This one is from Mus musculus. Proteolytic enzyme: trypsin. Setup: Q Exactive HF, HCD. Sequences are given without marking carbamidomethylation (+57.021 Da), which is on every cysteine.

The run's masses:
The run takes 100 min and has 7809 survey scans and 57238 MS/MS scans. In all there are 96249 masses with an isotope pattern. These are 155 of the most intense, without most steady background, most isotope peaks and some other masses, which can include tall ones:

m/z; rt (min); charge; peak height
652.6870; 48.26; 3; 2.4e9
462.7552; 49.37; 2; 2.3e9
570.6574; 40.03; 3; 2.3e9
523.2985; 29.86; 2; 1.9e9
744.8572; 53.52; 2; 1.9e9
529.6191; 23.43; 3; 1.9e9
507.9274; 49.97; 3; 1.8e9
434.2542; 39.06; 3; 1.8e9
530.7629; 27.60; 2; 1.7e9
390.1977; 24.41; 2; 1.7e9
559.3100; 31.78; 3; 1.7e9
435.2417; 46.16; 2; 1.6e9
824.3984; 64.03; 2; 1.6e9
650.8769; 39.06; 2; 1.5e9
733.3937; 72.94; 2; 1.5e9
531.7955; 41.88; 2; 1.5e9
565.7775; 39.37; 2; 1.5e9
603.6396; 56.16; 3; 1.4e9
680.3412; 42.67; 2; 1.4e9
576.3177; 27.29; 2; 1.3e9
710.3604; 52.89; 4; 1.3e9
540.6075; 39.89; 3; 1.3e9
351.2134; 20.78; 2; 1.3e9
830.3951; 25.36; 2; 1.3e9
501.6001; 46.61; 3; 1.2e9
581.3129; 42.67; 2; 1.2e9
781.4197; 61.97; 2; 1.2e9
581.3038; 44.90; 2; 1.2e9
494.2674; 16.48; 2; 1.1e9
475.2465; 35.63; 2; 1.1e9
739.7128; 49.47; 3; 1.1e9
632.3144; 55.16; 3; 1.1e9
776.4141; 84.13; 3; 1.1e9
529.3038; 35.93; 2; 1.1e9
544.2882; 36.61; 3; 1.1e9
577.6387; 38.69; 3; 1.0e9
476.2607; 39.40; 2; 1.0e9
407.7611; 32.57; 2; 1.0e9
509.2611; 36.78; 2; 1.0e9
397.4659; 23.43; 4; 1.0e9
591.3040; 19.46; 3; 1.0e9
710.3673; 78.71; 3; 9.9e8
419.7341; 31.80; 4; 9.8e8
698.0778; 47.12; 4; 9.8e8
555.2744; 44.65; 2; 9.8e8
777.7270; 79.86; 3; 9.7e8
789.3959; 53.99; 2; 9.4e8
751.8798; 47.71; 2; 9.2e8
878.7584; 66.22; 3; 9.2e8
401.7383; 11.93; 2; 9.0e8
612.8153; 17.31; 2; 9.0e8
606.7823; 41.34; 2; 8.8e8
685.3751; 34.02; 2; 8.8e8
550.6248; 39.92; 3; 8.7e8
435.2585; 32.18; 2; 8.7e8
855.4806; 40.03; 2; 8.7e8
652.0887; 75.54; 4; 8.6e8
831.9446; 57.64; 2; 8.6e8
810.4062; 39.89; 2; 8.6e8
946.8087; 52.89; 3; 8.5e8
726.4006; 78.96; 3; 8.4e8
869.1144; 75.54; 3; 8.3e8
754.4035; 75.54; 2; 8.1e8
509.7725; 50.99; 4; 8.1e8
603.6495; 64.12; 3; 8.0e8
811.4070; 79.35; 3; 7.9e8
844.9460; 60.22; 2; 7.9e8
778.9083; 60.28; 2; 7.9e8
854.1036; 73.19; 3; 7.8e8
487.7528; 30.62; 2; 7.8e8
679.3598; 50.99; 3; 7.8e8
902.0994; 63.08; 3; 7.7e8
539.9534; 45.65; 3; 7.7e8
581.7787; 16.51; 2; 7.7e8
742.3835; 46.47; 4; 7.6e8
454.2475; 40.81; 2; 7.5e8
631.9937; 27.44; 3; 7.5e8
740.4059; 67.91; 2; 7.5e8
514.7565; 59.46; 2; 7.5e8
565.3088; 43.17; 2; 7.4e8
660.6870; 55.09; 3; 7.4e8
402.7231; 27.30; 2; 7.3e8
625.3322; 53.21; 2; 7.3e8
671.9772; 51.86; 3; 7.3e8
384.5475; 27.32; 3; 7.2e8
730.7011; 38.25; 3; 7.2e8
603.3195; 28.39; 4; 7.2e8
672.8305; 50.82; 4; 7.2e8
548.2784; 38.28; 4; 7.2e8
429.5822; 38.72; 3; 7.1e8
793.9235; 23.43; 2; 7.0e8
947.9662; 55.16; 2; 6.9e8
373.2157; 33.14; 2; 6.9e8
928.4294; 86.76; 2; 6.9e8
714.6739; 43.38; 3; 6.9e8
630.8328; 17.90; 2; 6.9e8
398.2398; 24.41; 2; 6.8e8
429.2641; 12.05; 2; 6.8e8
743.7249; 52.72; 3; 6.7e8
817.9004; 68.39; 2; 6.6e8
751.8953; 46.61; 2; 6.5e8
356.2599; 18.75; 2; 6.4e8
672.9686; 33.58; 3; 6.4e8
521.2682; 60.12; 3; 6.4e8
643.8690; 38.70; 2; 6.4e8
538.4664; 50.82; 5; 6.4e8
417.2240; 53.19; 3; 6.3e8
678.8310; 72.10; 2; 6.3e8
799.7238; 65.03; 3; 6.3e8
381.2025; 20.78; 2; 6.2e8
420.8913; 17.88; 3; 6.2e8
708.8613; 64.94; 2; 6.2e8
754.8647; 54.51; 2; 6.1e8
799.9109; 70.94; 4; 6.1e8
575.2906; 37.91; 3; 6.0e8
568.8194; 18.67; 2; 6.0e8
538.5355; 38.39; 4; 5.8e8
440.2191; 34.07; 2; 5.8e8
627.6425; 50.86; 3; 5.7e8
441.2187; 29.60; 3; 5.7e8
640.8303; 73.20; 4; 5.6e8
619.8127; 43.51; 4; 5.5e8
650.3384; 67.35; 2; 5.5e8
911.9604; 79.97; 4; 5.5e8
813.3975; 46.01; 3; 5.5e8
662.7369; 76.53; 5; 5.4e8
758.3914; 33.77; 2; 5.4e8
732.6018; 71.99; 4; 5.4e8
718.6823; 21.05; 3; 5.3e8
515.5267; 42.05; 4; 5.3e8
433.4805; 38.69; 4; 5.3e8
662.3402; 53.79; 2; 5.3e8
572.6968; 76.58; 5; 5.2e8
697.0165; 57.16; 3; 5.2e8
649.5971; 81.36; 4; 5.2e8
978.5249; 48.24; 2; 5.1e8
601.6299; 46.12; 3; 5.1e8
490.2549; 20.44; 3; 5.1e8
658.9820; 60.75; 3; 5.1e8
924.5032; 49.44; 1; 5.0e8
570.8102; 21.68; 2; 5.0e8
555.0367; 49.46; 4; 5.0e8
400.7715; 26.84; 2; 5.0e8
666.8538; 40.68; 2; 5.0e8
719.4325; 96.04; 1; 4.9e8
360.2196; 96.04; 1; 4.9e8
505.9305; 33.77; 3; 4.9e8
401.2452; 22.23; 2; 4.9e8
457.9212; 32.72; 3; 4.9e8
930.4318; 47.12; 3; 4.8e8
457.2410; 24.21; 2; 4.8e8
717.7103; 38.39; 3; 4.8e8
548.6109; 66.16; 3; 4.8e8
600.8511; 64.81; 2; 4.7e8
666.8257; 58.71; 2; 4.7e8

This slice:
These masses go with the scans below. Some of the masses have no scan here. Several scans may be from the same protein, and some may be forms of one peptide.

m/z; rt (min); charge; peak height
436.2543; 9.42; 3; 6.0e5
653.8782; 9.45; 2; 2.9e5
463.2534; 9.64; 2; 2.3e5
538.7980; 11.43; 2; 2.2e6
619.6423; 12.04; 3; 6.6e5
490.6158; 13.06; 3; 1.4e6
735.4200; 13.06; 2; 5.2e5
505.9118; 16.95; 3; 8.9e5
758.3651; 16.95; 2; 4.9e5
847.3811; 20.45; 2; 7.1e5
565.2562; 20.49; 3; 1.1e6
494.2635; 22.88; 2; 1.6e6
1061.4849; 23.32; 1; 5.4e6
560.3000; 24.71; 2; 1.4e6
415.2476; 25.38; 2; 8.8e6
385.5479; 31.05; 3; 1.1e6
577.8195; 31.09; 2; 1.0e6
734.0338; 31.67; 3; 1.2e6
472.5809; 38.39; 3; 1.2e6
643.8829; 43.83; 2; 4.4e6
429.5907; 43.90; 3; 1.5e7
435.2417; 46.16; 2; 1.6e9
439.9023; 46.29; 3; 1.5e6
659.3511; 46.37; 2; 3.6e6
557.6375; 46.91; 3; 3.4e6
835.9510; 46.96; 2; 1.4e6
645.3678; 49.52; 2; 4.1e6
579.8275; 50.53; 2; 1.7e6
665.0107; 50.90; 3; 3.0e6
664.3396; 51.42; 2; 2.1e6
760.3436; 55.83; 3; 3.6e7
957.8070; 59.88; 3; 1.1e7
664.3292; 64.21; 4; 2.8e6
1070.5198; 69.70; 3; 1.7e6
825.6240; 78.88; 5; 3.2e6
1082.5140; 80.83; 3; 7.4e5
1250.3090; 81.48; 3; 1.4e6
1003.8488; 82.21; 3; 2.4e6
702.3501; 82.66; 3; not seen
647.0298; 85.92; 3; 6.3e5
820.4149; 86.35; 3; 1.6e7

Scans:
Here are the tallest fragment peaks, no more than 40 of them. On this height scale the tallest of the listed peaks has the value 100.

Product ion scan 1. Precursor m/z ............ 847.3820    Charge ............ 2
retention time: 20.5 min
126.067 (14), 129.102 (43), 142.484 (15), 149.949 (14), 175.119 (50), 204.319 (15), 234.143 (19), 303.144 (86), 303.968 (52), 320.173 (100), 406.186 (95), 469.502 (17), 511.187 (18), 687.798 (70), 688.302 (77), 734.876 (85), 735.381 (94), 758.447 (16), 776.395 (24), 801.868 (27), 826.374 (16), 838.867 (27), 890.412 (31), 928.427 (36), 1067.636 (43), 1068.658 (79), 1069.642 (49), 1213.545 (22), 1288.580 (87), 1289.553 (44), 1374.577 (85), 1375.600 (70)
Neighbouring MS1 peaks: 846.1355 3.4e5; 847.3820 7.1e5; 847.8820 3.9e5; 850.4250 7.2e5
What each peak is: y1 (175.12), b2-17 (303.14), b2 (320.17), y3 (406.19), y13^2 (687.80), y13^2+i (688.30), p-17^2 (838.87), b12 (1288.58), y13 (1374.58)
Hits:
1) YRPPQGCSGVADCAR (uncertain)
Source protein: Pre-B-cell leukemia transcription factor-interacting protein 1 (Pbxip1, Q3TVI8), if the peptide is right

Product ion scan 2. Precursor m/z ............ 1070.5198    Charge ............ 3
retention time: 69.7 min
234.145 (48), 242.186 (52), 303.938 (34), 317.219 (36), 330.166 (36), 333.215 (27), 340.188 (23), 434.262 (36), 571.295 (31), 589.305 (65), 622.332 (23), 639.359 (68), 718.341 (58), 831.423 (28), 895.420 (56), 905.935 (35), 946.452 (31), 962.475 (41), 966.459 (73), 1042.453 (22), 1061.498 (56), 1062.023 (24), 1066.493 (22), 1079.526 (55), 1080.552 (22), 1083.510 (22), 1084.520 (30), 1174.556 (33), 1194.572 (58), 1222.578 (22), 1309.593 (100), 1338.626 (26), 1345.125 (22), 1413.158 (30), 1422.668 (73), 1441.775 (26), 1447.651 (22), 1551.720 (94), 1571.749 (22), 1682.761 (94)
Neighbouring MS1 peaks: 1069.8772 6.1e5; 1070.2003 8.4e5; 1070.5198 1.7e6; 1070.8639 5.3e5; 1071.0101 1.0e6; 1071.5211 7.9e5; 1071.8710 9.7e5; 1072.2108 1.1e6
What each peak is: y3 (317.22), y18-17^2 (1084.52), y21^2 (1222.58), y24^2 (1413.16), y13 (1571.75)
Hits:
1) AVTLHDQ[+0.9840]GTTQWADLSSQFYLREEDIGK (outside chance)
2) AVTLHDQGTTQWADLSSQFYLREEDIGK selected as M+1 (outside chance)
3) AVTLHDQGTTQWADLSSQ[+0.9840]FYLREEDIGK (outside chance)
4) AVTLHDQGTTQ[+0.9840]WADLSSQFYLREEDIGK (outside chance)
Source protein: Ubiquitin-like modifier-activating enzyme 1 (Uba1, Q02053), if the peptide is right

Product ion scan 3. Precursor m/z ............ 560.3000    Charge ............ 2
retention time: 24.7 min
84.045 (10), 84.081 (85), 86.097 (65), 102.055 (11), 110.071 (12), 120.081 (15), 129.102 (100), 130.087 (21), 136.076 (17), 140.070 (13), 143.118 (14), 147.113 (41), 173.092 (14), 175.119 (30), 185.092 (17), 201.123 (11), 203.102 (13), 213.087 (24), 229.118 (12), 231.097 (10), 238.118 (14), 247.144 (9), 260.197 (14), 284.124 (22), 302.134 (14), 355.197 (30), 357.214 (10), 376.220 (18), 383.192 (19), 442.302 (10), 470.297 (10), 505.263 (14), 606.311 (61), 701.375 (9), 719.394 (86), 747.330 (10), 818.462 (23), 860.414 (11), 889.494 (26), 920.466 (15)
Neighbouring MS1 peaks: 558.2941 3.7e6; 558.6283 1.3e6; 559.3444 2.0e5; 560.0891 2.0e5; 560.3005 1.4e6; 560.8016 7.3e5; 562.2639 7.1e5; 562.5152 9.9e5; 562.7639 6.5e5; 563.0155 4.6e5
What each peak is: immonium E-18 (84.05), immonium K-17 (84.08), immonium L/I (86.10), a1 (102.06), y1-18 (129.10), y1-17 (130.09), y1 (147.11), int. TA (173.09), y2-17 (201.12), a2 (203.10), b2-18 (213.09), b2 (231.10), b3-18 (284.12), b3 (302.13), y4 (376.22), b4-18 (383.19), y5 (505.26), y6 (606.31), y7-18 (701.38), y7 (719.39), y8 (818.46), y9 (889.49)
Hits:
1) ETAVLTESAAK (secure)
Source protein: Pre-B-cell leukemia transcription factor-interacting protein 1 (Pbxip1, Q3TVI8)

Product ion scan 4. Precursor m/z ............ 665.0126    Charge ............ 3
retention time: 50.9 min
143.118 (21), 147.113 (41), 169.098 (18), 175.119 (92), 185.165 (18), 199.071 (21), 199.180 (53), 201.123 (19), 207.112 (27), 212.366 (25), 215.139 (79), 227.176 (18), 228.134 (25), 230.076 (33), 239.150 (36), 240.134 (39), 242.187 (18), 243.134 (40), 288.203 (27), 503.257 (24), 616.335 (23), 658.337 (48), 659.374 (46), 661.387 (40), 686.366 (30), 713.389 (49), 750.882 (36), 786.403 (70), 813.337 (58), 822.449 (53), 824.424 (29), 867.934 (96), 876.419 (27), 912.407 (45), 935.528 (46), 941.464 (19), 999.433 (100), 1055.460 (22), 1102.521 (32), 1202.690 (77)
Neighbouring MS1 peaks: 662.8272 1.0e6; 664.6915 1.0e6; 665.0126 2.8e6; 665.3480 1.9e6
What each peak is: y1 (175.12), b2-18 (239.15), b2-17 (240.13), y2 (288.20), p-18^3 (658.34), y11^2 (686.37), y12^2 (750.88), y13^2 (786.40), y14^2 (867.93)
Hits:
1) QKYAEEELEQVREALR selected as M+2 (probable)
Source protein: Stromal interaction molecule 1 (Stim1, P70302)

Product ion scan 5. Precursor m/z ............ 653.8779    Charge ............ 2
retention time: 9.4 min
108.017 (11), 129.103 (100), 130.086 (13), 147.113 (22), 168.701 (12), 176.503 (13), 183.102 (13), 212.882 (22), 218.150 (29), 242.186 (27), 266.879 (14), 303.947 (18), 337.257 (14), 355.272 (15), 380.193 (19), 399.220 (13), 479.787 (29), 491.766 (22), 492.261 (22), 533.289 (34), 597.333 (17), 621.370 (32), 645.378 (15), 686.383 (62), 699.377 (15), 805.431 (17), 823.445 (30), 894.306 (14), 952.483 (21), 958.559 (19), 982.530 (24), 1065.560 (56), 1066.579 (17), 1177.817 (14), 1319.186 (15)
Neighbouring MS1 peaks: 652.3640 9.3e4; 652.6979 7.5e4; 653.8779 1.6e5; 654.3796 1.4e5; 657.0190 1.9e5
What each peak is: y1-18 (129.10), y1-17 (130.09), y1 (147.11), y2 (218.15), b2 (242.19), b3-18 (337.26), b3 (355.27), int. LEH (380.19), y9^2 (533.29), y10^2 (597.33), b5 (621.37), y6 (686.38), y7-18 (805.43), y7 (823.45), y8 (952.48), y9 (1065.56)
Hits:
1) LKLEHPKNEAK (secure)
Source protein: [Pyruvate dehydrogenase [acetyl-transferring]]-phosphatase 1, mitochondrial (Pdp1, Q3UV70)

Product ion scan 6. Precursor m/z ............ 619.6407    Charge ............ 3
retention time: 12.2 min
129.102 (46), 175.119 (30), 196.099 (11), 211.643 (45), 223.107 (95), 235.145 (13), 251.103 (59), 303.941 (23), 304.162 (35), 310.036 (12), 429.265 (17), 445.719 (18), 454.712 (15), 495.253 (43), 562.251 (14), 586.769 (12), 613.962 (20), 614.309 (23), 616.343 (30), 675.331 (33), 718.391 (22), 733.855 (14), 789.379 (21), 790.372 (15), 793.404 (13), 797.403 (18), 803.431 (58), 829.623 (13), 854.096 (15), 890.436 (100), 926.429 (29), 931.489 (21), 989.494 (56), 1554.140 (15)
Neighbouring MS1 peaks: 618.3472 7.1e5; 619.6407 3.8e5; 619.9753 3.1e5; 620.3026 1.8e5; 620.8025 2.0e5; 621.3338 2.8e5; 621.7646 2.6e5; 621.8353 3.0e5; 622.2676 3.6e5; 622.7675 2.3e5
What each peak is: y1 (175.12), y2 (304.16), b8-18^2 (454.71), y4 (562.25), p-17^3 (613.96), y5 (675.33), y12-18^2 (733.86), b7 (789.38), y6 (803.43), b8 (926.43), y7 (931.49)
Hits:
1) TRDEVTSHQKLEEER (secure)
Source protein: CAP-Gly domain-containing linker protein 1 (Clip1, Q922J3)

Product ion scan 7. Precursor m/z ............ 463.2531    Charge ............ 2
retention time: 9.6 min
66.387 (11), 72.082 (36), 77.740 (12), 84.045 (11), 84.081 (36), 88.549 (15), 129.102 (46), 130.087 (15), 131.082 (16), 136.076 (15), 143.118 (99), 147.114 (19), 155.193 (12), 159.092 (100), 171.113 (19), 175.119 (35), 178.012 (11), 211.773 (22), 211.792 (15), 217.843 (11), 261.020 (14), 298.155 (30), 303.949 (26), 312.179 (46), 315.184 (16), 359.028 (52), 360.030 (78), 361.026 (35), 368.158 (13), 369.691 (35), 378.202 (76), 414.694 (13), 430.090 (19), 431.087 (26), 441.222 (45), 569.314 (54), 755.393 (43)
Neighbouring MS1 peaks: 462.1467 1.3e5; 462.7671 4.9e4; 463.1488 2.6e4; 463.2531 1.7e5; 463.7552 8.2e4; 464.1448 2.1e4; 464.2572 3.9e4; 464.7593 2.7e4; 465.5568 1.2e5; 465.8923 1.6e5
What each peak is: immonium V (72.08), immonium E-18 (84.05), immonium K-17 (84.08), a2 (143.12), immonium W (159.09), b2 (171.11), y1 (175.12), y2 (312.18), int. WK (315.18), y5-17^2 (369.69), y5^2 (378.20), y3 (441.22), y4 (569.31), y5 (755.39)
Hits:
1) AVWKEHR (secure)
Source protein: Pre-B-cell leukemia transcription factor-interacting protein 1 (Pbxip1, Q3TVI8)

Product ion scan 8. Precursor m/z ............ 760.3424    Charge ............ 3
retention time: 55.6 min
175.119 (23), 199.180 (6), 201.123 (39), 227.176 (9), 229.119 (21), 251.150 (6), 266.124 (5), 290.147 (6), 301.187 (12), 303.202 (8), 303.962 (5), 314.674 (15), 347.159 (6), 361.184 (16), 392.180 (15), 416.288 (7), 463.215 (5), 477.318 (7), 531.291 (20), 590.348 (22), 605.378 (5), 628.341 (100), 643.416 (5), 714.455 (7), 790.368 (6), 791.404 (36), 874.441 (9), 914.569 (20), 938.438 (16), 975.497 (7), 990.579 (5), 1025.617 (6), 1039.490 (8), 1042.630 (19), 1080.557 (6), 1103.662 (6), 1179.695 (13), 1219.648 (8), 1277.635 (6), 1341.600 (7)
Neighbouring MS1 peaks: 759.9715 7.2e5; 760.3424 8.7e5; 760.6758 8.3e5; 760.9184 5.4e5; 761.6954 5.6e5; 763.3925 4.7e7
What each peak is: y1 (175.12), b2 (201.12), y12^2 (790.37), y8-18 (975.50)
Hits:
1) SIETMHM[+15.9949]EYFEEAVNYLR selected as M+1 (outside chance)
2) SIETM[+15.9949]HMEYFEEAVNYLR selected as M+1 (outside chance)
Same sequence; the site is what is uncertain.
Source protein: Acyl-coenzyme A thioesterase 2, mitochondrial (Acot2, Q9QYR9), if the peptide is right

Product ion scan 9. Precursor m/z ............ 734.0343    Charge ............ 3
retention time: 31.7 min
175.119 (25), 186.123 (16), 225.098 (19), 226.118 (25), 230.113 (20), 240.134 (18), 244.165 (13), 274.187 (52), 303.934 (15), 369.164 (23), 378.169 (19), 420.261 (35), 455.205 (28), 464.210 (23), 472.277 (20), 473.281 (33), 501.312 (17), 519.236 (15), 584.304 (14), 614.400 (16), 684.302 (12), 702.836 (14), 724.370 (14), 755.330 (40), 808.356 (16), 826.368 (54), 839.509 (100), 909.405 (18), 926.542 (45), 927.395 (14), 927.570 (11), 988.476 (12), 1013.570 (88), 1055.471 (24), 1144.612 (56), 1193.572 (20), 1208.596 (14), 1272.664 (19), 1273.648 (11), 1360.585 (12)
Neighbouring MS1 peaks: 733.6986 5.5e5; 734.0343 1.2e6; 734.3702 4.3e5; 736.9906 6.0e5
What each peak is: b2 (225.10), int. PQ (226.12), int. TQ (230.11), y2 (244.17), b8-18^2 (369.16), b8^2 (378.17), y7^2 (420.26), b10-18^2 (455.21), b10^2 (464.21), y4 (501.31), b11-18^2 (519.24), y5 (614.40), b8 (755.33), b9-18 (808.36), b9 (826.37), y7 (839.51), b10-18 (909.41), y8 (926.54), y9 (1013.57), b11 (1055.47), y10 (1144.61), y11 (1272.66), b14 (1360.59)
Hits:
1) HSGSLDSAATQMSSPQLTRPK selected as M+1 (secure)
Source protein: PGC-1 and ERR-induced regulator in muscle protein 1 (Perm1, Q149B8)

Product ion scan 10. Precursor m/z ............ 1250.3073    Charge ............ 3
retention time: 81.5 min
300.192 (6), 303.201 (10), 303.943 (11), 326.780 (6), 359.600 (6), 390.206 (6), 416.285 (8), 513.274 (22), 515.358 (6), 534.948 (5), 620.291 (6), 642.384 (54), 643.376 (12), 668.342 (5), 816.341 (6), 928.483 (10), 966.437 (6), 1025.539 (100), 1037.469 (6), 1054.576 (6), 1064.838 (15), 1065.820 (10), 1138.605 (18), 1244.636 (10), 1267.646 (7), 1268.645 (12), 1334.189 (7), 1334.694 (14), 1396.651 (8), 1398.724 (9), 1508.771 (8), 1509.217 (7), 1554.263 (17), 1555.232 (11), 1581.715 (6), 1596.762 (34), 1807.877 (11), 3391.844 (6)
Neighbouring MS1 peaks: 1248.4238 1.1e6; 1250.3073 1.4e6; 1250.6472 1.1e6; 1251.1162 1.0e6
What each peak is: y3 (303.20), y4 (416.29), y9-17^2 (513.27), y6 (642.38), b19^2 (1025.54), p-17^3 (1244.64), b11 (1267.65), y25^2 (1334.69), b12 (1396.65), y26^2 (1398.72), y28^2 (1508.77), b28^2 (1554.26)
Hits:
1) ELLTEFGYKGEETPVIVGSALCALEQ[+0.9840]RDPELGVK (favoured)
Source protein: Elongation factor Tu, mitochondrial (Tufm, Q8BFR5), if the peptide is right

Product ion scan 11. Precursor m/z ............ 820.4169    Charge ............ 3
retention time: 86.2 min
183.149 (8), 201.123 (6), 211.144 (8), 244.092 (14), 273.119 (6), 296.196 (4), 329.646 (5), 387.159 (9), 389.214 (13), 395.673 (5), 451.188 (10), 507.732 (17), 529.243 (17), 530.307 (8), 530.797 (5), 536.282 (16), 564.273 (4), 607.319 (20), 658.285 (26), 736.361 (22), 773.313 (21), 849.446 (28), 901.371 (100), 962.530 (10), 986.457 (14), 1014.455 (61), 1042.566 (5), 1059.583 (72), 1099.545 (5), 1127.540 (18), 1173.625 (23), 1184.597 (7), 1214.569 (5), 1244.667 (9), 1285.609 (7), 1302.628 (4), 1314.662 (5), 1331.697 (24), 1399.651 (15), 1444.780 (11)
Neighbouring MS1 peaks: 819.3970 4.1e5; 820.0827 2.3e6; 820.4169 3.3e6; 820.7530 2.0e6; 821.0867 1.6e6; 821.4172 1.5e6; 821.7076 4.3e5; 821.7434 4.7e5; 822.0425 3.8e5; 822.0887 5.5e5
What each peak is: none made
Hits: no peptide assigned

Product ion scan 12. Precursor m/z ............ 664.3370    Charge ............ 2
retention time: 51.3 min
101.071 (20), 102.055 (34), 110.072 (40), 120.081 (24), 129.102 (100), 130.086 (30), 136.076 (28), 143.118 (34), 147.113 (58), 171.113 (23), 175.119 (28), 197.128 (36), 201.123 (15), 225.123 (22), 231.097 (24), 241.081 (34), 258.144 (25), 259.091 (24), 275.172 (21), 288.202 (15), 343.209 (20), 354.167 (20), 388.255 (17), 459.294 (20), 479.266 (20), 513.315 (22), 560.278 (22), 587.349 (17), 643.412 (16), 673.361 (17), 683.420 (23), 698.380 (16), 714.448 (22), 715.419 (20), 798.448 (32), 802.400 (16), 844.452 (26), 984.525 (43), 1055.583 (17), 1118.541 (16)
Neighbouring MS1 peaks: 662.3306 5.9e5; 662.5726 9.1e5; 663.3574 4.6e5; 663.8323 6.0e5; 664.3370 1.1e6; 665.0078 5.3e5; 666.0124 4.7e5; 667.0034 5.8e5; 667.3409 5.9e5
What each peak is: y1 (175.12), y3 (343.21), y5 (513.32), y7 (683.42), y8 (798.45), y9 (984.53)
Hits:
1) GGSAAWDAVAVAPR (probable)
Source protein: PGC-1 and ERR-induced regulator in muscle protein 1 (Perm1, Q149B8)

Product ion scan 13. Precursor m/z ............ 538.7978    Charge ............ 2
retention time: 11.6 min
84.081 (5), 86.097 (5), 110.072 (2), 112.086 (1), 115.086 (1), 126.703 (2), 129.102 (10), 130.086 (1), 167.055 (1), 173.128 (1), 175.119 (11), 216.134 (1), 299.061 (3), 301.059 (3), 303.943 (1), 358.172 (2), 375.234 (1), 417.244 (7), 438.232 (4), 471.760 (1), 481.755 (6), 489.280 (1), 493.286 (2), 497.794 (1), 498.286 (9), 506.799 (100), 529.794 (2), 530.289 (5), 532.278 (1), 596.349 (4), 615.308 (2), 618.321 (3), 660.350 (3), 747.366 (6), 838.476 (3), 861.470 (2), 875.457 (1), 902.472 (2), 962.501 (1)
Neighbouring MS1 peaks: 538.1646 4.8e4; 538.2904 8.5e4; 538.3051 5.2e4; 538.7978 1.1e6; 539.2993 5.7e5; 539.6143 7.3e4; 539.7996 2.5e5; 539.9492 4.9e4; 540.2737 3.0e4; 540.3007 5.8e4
What each peak is: immonium K-17 (84.08), immonium L/I (86.10), immonium R-17 (112.09), a2 (173.13), y1 (175.12), y3 (375.23), y7^2 (438.23), y8^2 (481.76), y5 (618.32), y6 (747.37), y7 (875.46), y8 (962.50)
Hits:
1) LSKENESLR selected as M+1 (probable)
Source protein: CAP-Gly domain-containing linker protein 1 (Clip1, Q922J3)

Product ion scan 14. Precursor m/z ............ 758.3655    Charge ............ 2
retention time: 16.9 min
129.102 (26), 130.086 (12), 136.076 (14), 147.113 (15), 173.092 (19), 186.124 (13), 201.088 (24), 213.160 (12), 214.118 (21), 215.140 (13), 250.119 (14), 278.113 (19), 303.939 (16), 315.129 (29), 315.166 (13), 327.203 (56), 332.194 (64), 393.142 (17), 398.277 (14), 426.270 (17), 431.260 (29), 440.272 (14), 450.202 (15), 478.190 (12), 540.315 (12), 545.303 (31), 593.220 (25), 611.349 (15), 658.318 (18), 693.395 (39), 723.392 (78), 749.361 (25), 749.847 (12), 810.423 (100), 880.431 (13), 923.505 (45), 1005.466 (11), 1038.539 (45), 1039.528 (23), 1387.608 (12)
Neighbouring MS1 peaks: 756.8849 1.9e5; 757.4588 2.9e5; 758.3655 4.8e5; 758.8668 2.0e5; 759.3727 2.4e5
What each peak is: y1-18 (129.10), y1-17 (130.09), immonium Y (136.08), y1 (147.11), a2 (173.09), b2 (201.09), int. NY-28 (250.12), int. NY (278.11), b3 (315.13), int. NYD (393.14), y3 (440.27), a4 (450.20), b4 (478.19), b5 (593.22), y11^2 (658.32), y6 (723.39), p-18^2 (749.36), p-17^2 (749.85), y7 (810.42), y8 (923.51), y9 (1038.54)
Hits:
1) AENYDISPADRHK (secure)
Source protein: Ubiquitin-like modifier-activating enzyme 1 (Uba1, Q02053)

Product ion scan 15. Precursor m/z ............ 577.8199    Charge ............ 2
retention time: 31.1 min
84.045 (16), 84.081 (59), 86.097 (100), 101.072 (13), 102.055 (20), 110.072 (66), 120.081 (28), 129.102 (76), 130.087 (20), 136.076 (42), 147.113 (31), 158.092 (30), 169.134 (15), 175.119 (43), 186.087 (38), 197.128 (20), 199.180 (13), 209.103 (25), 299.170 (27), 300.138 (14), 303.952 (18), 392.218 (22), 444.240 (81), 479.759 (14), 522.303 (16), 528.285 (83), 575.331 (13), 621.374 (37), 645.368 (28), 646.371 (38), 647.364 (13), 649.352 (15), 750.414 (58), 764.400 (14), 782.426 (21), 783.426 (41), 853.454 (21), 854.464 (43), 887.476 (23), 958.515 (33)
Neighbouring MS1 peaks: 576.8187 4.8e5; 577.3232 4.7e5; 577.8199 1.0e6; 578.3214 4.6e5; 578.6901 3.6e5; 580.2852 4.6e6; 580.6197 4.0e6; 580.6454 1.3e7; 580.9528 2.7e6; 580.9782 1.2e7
What each peak is: immonium E-18 (84.05), immonium L/I (86.10), immonium E (102.06), immonium H (110.07), immonium F (120.08), y1-17 (158.09), a2 (169.13), y1 (175.12), b2 (197.13), int. AH (209.10), y7^2 (444.24), y8^2 (479.76), y4 (522.30), y9^2 (528.29), y5 (621.37), y6 (750.41), y7 (887.48), y8 (958.52)
Hits:
1) VPAHEVLFSR (secure)
Source protein: Dysferlin (Dysf, Q9ESD7)

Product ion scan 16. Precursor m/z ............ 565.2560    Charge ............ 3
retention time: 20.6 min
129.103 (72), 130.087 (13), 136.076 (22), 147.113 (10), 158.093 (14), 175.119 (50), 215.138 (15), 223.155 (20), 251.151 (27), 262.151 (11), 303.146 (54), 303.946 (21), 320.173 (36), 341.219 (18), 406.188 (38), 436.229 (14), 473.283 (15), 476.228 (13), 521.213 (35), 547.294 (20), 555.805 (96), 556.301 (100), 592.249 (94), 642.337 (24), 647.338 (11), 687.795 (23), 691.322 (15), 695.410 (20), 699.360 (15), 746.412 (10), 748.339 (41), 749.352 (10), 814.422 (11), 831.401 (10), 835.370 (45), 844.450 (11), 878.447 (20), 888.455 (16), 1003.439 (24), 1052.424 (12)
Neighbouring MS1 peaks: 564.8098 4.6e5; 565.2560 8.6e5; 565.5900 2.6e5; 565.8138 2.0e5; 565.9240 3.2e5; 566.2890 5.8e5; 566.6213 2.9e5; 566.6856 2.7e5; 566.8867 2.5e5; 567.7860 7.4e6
What each peak is: immonium Y (136.08), y1-17 (158.09), y1 (175.12), b2-17 (303.15), b2 (320.17), y3 (406.19), y4 (521.21), y5 (592.25), b5 (642.34), y13^2 (687.80), y6 (691.32), b6 (699.36), y7 (748.34), y8 (835.37), b9 (1003.44), y10 (1052.42)
Hits:
1) YRPPQGCSGVADCAR (secure)
Source protein: Pre-B-cell leukemia transcription factor-interacting protein 1 (Pbxip1, Q3TVI8)

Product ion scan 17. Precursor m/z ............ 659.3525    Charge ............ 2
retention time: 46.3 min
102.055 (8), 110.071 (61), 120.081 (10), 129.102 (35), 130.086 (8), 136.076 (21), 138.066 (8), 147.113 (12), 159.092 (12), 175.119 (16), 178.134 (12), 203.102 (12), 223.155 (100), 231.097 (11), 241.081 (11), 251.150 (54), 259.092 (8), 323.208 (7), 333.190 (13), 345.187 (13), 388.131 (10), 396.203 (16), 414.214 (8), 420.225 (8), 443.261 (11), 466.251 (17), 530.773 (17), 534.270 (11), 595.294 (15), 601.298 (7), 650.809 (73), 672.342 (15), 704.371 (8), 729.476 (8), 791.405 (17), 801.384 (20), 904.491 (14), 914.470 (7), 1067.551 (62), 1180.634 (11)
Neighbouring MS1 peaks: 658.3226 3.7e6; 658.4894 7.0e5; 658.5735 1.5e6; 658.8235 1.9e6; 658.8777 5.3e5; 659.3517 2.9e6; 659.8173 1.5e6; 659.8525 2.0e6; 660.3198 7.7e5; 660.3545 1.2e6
What each peak is: immonium H (110.07), y1-18 (129.10), y1-17 (130.09), immonium Y (136.08), y1 (147.11), immonium W (159.09), a2 (223.16), b2 (251.15), y2 (333.19), y7^2 (396.20), b3 (414.21), y3 (420.23), y4 (534.27), y6 (704.37), y7 (791.41), y8 (904.49), y9 (1067.55), y10 (1180.63)
Hits:
1) HIYLSGINSWK (secure)
Source protein: Carnitine O-palmitoyltransferase 1, muscle isoform (Cpt1b, Q924X2)

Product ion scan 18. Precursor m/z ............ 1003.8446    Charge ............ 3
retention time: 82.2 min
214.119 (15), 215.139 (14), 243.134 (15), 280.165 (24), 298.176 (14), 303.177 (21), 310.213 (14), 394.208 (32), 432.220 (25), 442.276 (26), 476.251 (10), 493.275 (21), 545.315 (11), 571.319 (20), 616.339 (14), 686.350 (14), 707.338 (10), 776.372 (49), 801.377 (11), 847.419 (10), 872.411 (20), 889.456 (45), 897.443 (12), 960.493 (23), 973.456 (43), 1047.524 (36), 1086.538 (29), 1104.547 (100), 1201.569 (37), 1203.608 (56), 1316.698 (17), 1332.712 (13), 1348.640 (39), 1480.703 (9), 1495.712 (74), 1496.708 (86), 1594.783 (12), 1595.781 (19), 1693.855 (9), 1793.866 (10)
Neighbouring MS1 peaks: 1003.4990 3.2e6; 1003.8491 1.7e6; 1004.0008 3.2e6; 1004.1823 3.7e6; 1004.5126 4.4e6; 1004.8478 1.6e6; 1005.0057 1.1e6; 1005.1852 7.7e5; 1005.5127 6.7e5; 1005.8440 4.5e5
What each peak is: a2 (215.14), b2 (243.13), int. TPV-18 (280.17), int. TPV (298.18), y2 (303.18), int. PVI (310.21), y3 (432.22), y5 (616.34), y6 (776.37), b15^2 (847.42), y7 (889.46), y8 (960.49), y9 (1047.52), y10-18 (1086.54), y10 (1104.55), y11 (1203.61), y12 (1316.70)
Hits:
1) ELLTEFGYKGEETPVIVGSALCALEQR (secure)
Source protein: Elongation factor Tu, mitochondrial (Tufm, Q8BFR5)

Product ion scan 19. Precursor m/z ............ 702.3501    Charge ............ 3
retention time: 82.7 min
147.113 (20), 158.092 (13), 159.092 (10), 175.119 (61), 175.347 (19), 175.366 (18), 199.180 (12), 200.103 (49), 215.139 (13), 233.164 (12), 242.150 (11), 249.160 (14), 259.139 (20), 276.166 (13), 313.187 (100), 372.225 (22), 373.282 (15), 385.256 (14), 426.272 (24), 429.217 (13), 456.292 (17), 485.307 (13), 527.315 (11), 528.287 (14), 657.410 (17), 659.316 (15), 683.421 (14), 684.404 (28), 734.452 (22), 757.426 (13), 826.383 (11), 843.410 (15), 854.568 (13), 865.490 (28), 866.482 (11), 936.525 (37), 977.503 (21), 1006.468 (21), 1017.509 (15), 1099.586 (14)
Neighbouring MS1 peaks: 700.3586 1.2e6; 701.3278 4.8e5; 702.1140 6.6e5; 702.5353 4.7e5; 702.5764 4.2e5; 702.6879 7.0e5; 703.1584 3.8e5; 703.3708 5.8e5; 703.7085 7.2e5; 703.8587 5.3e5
What each peak is: y1 (147.11), y3 (373.28), b4 (429.22), b5 (528.29), y6 (734.45), b8-17 (826.38), b8 (843.41), y7 (865.49), y8 (936.53), b9 (1006.47), y9 (1099.59)
Hits:
1) SPLMVNSNYYAMDFVLIK (secure)
Source protein: Carnitine O-palmitoyltransferase 1, muscle isoform (Cpt1b, Q924X2)

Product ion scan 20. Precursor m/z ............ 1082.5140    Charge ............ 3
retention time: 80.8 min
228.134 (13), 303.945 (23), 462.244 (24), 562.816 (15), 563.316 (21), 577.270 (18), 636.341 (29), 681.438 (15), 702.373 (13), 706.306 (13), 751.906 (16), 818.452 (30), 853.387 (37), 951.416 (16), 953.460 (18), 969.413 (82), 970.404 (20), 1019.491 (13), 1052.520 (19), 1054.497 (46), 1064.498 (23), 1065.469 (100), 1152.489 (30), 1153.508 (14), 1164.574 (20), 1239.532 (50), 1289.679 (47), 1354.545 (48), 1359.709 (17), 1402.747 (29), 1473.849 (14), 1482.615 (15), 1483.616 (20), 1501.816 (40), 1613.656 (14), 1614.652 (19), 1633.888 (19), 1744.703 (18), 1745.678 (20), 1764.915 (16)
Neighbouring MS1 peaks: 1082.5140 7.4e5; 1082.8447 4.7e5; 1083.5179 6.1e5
What each peak is: y3 (462.24), y4 (577.27), b12-18^2 (636.34), b7 (681.44), y5 (706.31), y6 (853.39), y16-17^2 (970.40), y8 (1065.47), y9 (1152.49), y10 (1239.53), b12 (1289.68), y11 (1354.55), b13 (1402.75), y12 (1482.62), y12+i (1483.62), b14 (1501.82), y13 (1613.66), y13+i (1614.65), y14 (1744.70)
Hits:
1) RAVLAGIYNTTELVMMQDSSPDFEDTWR (secure)
Source protein: Ubiquinone biosynthesis protein COQ9, mitochondrial (Coq9, Q8K1Z0)

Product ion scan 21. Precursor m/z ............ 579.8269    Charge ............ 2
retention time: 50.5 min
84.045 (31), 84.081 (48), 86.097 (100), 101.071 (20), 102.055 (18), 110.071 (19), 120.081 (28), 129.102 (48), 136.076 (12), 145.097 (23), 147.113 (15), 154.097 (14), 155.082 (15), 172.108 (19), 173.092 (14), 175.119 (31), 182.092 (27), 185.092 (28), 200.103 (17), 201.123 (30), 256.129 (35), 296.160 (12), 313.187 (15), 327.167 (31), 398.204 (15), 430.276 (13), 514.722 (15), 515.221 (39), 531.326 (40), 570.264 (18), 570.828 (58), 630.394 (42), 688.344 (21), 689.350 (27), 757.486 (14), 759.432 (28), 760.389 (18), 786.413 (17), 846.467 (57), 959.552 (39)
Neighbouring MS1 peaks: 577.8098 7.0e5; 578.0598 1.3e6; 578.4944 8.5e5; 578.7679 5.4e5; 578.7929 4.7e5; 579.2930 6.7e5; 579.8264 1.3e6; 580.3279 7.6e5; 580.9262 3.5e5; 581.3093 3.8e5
What each peak is: immonium E-18 (84.05), immonium L/I (86.10), a1 (101.07), immonium E (102.06), int. TA-28 (145.10), int. TA-18 (155.08), a2 (172.11), int. TA (173.09), y1 (175.12), b2-18 (182.09), b2 (200.10), int. LS (201.12), b3-17 (296.16), b3 (313.19), y4 (430.28), y5 (531.33), p-18^2 (570.83), y6 (630.39), y7 (759.43), y8 (846.47), y9 (959.55)
Hits:
1) QALSEVTAALR (secure)
Source protein: Stromal interaction molecule 1 (Stim1, P70302)

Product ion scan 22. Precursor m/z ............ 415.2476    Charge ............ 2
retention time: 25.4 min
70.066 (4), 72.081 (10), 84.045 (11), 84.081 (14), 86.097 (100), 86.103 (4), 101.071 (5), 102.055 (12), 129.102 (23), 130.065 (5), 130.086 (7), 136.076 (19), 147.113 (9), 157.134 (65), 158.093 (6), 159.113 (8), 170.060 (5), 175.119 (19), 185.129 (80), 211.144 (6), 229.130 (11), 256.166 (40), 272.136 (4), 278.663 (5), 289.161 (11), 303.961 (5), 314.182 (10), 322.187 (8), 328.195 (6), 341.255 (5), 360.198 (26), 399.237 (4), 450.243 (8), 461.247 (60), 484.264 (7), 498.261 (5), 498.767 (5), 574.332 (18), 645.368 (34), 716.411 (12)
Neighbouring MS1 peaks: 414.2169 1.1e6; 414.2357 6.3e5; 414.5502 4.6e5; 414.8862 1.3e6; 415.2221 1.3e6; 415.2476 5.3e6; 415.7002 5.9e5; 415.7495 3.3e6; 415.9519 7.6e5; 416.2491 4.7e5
What each peak is: immonium L/I (86.10), a2 (157.13), y1-17 (158.09), y1 (175.12), b2 (185.13), b3 (256.17), y3-17 (272.14), y6-18^2 (278.66), y3 (289.16), y7-18^2 (314.18), y4 (360.20), y5 (461.25), y6 (574.33), y7 (645.37), y8 (716.41)
Hits:
1) LAALTAGGR (secure)
Source protein: Carnitine O-palmitoyltransferase 1, muscle isoform (Cpt1b, Q924X2)

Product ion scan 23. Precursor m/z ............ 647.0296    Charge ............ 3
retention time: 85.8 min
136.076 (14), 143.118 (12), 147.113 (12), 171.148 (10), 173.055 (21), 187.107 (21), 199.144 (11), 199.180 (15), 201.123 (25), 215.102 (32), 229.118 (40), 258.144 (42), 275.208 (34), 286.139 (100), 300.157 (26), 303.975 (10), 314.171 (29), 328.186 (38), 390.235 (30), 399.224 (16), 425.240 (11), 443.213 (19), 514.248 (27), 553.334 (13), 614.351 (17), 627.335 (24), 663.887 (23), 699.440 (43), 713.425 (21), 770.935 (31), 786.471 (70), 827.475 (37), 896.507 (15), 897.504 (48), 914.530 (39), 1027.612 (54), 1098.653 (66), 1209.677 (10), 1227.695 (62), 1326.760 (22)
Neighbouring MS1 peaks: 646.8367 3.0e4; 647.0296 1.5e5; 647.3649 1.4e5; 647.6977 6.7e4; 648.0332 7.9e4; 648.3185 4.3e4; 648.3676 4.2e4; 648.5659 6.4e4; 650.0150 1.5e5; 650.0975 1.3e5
What each peak is: y1 (147.11), int. VV-28 (171.15), b2 (173.06), y3-17^2 (187.11), int. VV (199.14), int. LD-28 (201.12), int. DV (215.10), int. LD (229.12), a3 (258.14), y2 (275.21), b3 (286.14), int. VEA (300.16), int. DVV (314.17), int. LDV (328.19), y3 (390.24), b4 (399.22), int. PLVD (425.24), int. DVVE (443.21), b5 (514.25), int. PLVDK (553.33), y11^2 (614.35), y12^2 (663.89), y6 (699.44), y13^2 (713.43), y14^2 (770.94), y7 (786.47), y15^2 (827.48), y8-17 (897.50), y8 (914.53), y9 (1027.61), y10 (1098.65), y11-18 (1209.68), y11 (1227.70), y12 (1326.76)
Hits:
1) DGLLDVVEALQSPLVDKK (secure)
Source protein: Acyl-coenzyme A thioesterase 2, mitochondrial (Acot2, Q9QYR9)

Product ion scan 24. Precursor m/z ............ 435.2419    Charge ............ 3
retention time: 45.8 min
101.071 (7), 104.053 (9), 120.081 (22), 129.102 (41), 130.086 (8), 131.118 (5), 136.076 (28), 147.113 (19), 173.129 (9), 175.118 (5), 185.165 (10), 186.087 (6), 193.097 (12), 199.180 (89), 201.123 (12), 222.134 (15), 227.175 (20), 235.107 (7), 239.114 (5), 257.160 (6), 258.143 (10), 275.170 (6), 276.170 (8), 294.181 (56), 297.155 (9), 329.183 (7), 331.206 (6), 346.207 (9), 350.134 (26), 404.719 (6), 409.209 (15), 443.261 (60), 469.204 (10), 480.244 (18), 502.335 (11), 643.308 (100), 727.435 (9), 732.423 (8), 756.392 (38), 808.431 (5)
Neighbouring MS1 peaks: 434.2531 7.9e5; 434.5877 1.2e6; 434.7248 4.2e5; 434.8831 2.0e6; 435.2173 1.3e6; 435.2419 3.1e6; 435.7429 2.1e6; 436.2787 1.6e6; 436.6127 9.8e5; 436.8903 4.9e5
What each peak is: immonium Q (101.07), y1-18 (129.10), y1-17 (130.09), y1 (147.11), y4-18^2 (222.13), y2-18 (257.16), b2 (258.14), y2 (275.17), y4-18 (443.26)
Hits:
1) KEKQELSSVQK (uncertain)
2) AGGTWLGISTRGK (outside chance)
The evidence is split between these peptides.
Looks chimeric with: ILYADFK [z=2] - b2 (227.18), y2 (294.18), y3 (409.21), y4 (480.24), y5 (643.31), y6 (756.39)

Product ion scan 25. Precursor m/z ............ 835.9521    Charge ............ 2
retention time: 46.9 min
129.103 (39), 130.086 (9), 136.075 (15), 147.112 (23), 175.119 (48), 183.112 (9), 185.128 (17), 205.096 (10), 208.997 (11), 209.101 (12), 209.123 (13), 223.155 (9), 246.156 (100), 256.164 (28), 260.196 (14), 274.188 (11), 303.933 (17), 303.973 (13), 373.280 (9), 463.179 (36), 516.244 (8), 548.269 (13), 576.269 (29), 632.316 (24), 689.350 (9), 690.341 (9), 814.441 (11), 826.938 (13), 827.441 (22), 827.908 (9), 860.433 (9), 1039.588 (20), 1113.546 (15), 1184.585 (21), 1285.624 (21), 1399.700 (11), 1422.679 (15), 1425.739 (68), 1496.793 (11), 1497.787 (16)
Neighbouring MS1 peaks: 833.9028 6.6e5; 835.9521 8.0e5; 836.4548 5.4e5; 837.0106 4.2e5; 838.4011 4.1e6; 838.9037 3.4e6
Against scan 22, the neutral mass is about 841.41 Da heavier. Shared peaks include scan 22's b2, b3 and y1.
What each peak is: y1 (175.12), b2 (185.13), y2 (246.16), b3 (256.16), y5 (632.32), p-18^2 (826.94), p-17^2 (827.44), y7 (860.43), b11 (1039.59), y10-17 (1113.55), y11-17 (1184.59), y12-17 (1285.62), b14 (1425.74), b15 (1496.79), b15+i (1497.79)
Hits:
1) LAALTAGGRVEWAEAR (probable)
Source protein: Carnitine O-palmitoyltransferase 1, muscle isoform (Cpt1b, Q924X2)

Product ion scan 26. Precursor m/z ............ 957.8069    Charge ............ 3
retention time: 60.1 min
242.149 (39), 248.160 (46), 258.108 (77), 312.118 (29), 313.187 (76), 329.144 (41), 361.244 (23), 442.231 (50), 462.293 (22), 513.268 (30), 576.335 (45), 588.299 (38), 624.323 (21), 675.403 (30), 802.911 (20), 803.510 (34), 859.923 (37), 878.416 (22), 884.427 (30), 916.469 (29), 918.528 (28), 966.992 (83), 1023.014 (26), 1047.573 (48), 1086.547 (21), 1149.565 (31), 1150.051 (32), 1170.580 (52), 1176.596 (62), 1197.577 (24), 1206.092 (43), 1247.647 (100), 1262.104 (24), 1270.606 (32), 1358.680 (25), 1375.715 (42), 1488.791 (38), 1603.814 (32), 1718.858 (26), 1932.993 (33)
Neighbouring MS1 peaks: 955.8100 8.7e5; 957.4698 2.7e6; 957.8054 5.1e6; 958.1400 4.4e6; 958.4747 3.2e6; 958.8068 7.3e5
What each peak is: y19-17^2 (1086.55), y11-17 (1358.68), y11 (1375.72), y12 (1488.79)
Hits:
1) EGGPNPENNSSLANILELCRSKNMPK selected as M+2 (uncertain)
Source protein: Translational activator of cytochrome c oxidase 1 (Taco1, Q8K0Z7), if the peptide is right

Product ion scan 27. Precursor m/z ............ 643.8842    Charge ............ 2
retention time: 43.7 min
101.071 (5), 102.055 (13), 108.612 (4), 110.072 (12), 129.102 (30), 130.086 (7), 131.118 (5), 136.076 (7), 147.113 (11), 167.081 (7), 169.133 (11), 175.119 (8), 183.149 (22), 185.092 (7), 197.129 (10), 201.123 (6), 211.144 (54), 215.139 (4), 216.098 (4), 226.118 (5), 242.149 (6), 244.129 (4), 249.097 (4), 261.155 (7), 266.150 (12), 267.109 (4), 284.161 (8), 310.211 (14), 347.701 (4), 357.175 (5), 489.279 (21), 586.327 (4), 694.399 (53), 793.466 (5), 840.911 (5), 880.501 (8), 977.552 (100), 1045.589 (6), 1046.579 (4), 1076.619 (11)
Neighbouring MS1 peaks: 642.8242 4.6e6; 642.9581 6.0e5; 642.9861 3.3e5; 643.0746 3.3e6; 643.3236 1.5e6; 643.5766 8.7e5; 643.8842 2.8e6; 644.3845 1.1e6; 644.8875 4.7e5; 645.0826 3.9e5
What each peak is: immonium H (110.07), int. PS-18 (167.08), int. PV-28 (169.13), y1 (175.12), a2 (183.15), int. PS (185.09), int. PV (197.13), b2 (211.14), int. TI (215.14), int. VPS-18 (266.15), int. VPS (284.16), b3 (310.21), y6^2 (347.70), y9^2 (489.28), y6 (694.40), y7 (793.47), y8 (880.50), y9 (977.55), y10 (1076.62)
Hits:
1) LPVPSVPATIHR (secure)
Source protein: Carnitine O-palmitoyltransferase 1, muscle isoform (Cpt1b, Q924X2)

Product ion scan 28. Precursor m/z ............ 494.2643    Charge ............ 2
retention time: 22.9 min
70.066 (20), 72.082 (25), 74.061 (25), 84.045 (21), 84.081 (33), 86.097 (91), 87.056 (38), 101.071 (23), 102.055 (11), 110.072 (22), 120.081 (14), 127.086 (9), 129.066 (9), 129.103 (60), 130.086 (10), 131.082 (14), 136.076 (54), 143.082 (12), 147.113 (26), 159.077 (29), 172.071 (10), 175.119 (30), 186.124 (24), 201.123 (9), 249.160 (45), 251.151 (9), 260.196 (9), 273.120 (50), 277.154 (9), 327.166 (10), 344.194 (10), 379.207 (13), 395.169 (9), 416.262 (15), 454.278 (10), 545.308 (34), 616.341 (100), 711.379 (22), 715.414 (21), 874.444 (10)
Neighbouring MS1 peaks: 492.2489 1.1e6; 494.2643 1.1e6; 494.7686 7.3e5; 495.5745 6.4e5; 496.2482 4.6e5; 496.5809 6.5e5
What each peak is: immonium V (72.08), a1 (74.06), immonium E-18 (84.05), immonium L/I (86.10), immonium N (87.06), immonium Q (101.07), immonium E (102.06), a2 (131.08), b2 (159.08), int. GN (172.07), y1 (175.12), b3 (273.12), y3 (416.26), y4 (545.31), y5 (616.34), y6 (715.41)
Hits:
1) TGNVAEQLR (secure)
Source protein: Prostaglandin reductase 2 (Ptgr2, Q8VDQ1)

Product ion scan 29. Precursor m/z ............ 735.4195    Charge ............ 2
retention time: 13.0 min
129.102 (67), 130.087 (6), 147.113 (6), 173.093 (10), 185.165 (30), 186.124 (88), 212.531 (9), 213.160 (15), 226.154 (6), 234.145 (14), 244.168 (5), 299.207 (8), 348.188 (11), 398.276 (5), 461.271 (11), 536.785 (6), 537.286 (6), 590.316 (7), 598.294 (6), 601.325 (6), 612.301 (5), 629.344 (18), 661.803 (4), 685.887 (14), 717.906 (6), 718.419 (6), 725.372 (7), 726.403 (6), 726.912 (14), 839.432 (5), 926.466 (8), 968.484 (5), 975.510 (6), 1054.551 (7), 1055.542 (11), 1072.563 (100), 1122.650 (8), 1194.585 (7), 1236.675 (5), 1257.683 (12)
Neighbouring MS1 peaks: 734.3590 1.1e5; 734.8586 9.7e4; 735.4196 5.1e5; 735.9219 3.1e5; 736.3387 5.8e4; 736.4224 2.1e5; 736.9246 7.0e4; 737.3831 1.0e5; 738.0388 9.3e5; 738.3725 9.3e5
What each peak is: y1-18 (129.10), y1-17 (130.09), y1 (147.11), a2 (185.17), int. GK (186.12), b2 (213.16), int. KP (226.15), y2 (234.15), int. LGK (299.21), y3 (348.19), b4 (398.28), y4 (461.27), y9^2 (536.79), y9^2+i (537.29), y5 (590.32), int. PKQEE (612.30), y11^2 (629.34), y12^2 (685.89), p-17^2 (726.91), y8 (975.51), y9-18 (1054.55), y9-17 (1055.54), y9 (1072.56), b10 (1122.65), y11 (1257.68)
Hits:
1) VLGKPKQEELNSK (secure)
Source protein: Myosin light chain 3 (Myl3, P09542)

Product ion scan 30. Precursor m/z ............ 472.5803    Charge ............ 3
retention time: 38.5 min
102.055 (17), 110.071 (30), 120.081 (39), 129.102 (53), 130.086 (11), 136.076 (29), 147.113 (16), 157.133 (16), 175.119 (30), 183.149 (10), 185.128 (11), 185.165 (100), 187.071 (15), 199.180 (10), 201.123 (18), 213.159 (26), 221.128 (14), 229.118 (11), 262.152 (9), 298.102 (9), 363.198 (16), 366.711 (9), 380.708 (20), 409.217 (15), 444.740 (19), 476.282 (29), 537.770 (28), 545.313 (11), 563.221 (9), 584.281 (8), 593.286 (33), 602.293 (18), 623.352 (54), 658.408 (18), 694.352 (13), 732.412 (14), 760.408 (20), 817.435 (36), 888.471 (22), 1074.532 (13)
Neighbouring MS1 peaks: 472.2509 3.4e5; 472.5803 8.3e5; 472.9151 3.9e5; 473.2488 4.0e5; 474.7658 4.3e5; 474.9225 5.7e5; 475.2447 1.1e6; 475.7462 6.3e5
What each peak is: immonium E (102.06), immonium H (110.07), immonium F (120.08), y1 (175.12), a2 (185.17), int. EG (187.07), int. VE-28 (201.12), b2 (213.16), int. VE (229.12), y2 (262.15), y3 (363.20), y6^2 (380.71), y7^2 (409.22), y8^2 (444.74), y4 (476.28), y10^2 (537.77), y11-18^2 (593.29), y11^2 (602.29), y5 (623.35), y6 (760.41), y7 (817.44), y8 (888.47), y10 (1074.53)
Hits:
1) LVEGEAGHFLTSR (secure)
Source protein: Stromal interaction molecule 1 (Stim1, A0A1B0GRA5)

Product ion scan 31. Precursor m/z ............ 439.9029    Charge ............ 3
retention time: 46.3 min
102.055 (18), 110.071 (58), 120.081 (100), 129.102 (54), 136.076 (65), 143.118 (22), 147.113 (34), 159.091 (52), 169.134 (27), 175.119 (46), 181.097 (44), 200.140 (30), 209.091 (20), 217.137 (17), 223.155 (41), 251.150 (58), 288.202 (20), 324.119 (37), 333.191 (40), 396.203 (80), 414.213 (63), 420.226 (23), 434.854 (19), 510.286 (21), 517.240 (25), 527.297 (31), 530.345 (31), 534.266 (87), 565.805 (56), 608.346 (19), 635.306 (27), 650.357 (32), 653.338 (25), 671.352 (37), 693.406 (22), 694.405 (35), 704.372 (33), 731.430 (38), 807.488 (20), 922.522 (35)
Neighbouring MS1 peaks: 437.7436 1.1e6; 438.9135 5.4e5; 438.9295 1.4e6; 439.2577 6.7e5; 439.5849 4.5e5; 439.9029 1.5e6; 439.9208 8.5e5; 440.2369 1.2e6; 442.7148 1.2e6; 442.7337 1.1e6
The same neutral mass as scan 17, at another charge and at about the same time. Shared peaks include that scan's b2, b3, y1, y2, y3, y4, y6 and y7^2.
What each peak is: immonium H (110.07), y1-18 (129.10), immonium Y (136.08), y1 (147.11), immonium W (159.09), a2 (223.16), b2 (251.15), y2 (333.19), y7^2 (396.20), b3 (414.21), y3 (420.23), y4-17 (517.24), b4 (527.30), y4 (534.27), b6-18 (653.34), b6 (671.35), y6 (704.37)
Hits:
1) HIYLSGINSWK (secure)
Source protein: Carnitine O-palmitoyltransferase 1, muscle isoform (Cpt1b, Q924X2)

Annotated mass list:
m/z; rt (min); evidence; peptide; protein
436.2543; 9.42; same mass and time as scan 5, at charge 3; LKLEHPKNEAK; Pdp1
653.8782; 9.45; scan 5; LKLEHPKNEAK; Pdp1
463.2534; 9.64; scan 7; AVWKEHR; Pbxip1
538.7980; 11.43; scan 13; LSKENESLR selected as M+1; Clip1
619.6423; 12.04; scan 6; TRDEVTSHQKLEEER; Clip1
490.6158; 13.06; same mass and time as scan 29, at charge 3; VLGKPKQEELNSK; Myl3
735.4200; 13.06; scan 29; VLGKPKQEELNSK; Myl3
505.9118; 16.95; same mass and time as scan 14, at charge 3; AENYDISPADRHK; Uba1
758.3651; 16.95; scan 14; AENYDISPADRHK; Uba1
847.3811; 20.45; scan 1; YRPPQGCSGVADCAR (uncertain); Pbxip1, if the peptide is right
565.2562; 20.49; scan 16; YRPPQGCSGVADCAR; Pbxip1
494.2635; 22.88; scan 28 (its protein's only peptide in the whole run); TGNVAEQLR; Ptgr2 (rests on one peptide)
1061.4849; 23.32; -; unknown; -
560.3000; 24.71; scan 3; ETAVLTESAAK; Pbxip1
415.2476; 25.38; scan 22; LAALTAGGR; Cpt1b
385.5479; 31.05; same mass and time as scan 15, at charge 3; VPAHEVLFSR; Dysf
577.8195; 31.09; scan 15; VPAHEVLFSR; Dysf
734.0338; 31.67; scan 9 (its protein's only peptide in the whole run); HSGSLDSAATQMSSPQLTRPK selected as M+1; Perm1 (rests on one peptide)
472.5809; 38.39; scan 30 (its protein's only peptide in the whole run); LVEGEAGHFLTSR; Stim1 (rests on one peptide)
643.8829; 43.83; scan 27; LPVPSVPATIHR; Cpt1b
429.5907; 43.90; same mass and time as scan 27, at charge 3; LPVPSVPATIHR; Cpt1b
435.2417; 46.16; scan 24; KEKQELSSVQK (only a guess); -
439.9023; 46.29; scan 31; HIYLSGINSWK; Cpt1b
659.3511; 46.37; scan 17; HIYLSGINSWK; Cpt1b
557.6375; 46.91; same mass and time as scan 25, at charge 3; LAALTAGGRVEWAEAR; Cpt1b
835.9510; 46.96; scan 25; LAALTAGGRVEWAEAR; Cpt1b
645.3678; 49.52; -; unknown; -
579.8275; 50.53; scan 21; QALSEVTAALR; Stim1
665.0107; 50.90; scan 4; QKYAEEELEQVREALR selected as M+2; Stim1
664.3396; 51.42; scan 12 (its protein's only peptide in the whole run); GGSAAWDAVAVAPR; Perm1 (rests on one peptide)
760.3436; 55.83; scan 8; SIETMHM[+15.9949]EYFEEAVNYLR selected as M+1 (only a guess); Acot2, if the peptide is right
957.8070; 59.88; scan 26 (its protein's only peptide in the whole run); EGGPNPENNSSLANILELCRSKNMPK selected as M+2 (uncertain); Taco1, if the peptide is right (rests on one peptide)
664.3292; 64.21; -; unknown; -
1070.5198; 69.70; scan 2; AVTLHDQ[+0.9840]GTTQWADLSSQFYLREEDIGK (only a guess); Uba1, if the peptide is right
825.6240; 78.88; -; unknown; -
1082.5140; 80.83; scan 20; RAVLAGIYNTTELVMMQDSSPDFEDTWR; Coq9
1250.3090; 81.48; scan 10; ELLTEFGYKGEETPVIVGSALCALEQ[+0.9840]RDPELGVK (uncertain); Tufm, if the peptide is right
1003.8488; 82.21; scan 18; ELLTEFGYKGEETPVIVGSALCALEQR; Tufm
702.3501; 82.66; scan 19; SPLMVNSNYYAMDFVLIK; Cpt1b
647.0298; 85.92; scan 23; DGLLDVVEALQSPLVDKK; Acot2
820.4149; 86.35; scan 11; unknown; -

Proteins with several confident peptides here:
- Scans 3, 7 and 16: 3 peptides of Pre-B-cell leukemia transcription factor-interacting protein 1 (Pbxip1, Q3TVI8). These scans cover residues 71-81, 134-140 and 578-592 of its 727 residues. Scan 1 may belong here too.
- Scans 4 and 21: 2 peptides of Stromal interaction molecule 1 (Stim1, P70302). These scans cover residues 314-329 and 414-424 of its 685 residues.
- Scans 6 and 13: 2 peptides of CAP-Gly domain-containing linker protein 1 (Clip1, Q922J3). These scans cover residues 551-559 and 1142-1156 of its 1391 residues.
- Scans 9 and 12: 2 peptides of PGC-1 and ERR-induced regulator in muscle protein 1 (Perm1, Q149B8). These scans cover residues 195-215 and 549-562 of its 807 residues.
- Scans 17, 19, 22, 25, 27 and 31: 5 peptides of Carnitine O-palmitoyltransferase 1, muscle isoform (Cpt1b, Q924X2). These scans cover residues 30-40, 176-187, 248-265 and 381-396 of its 772 residues.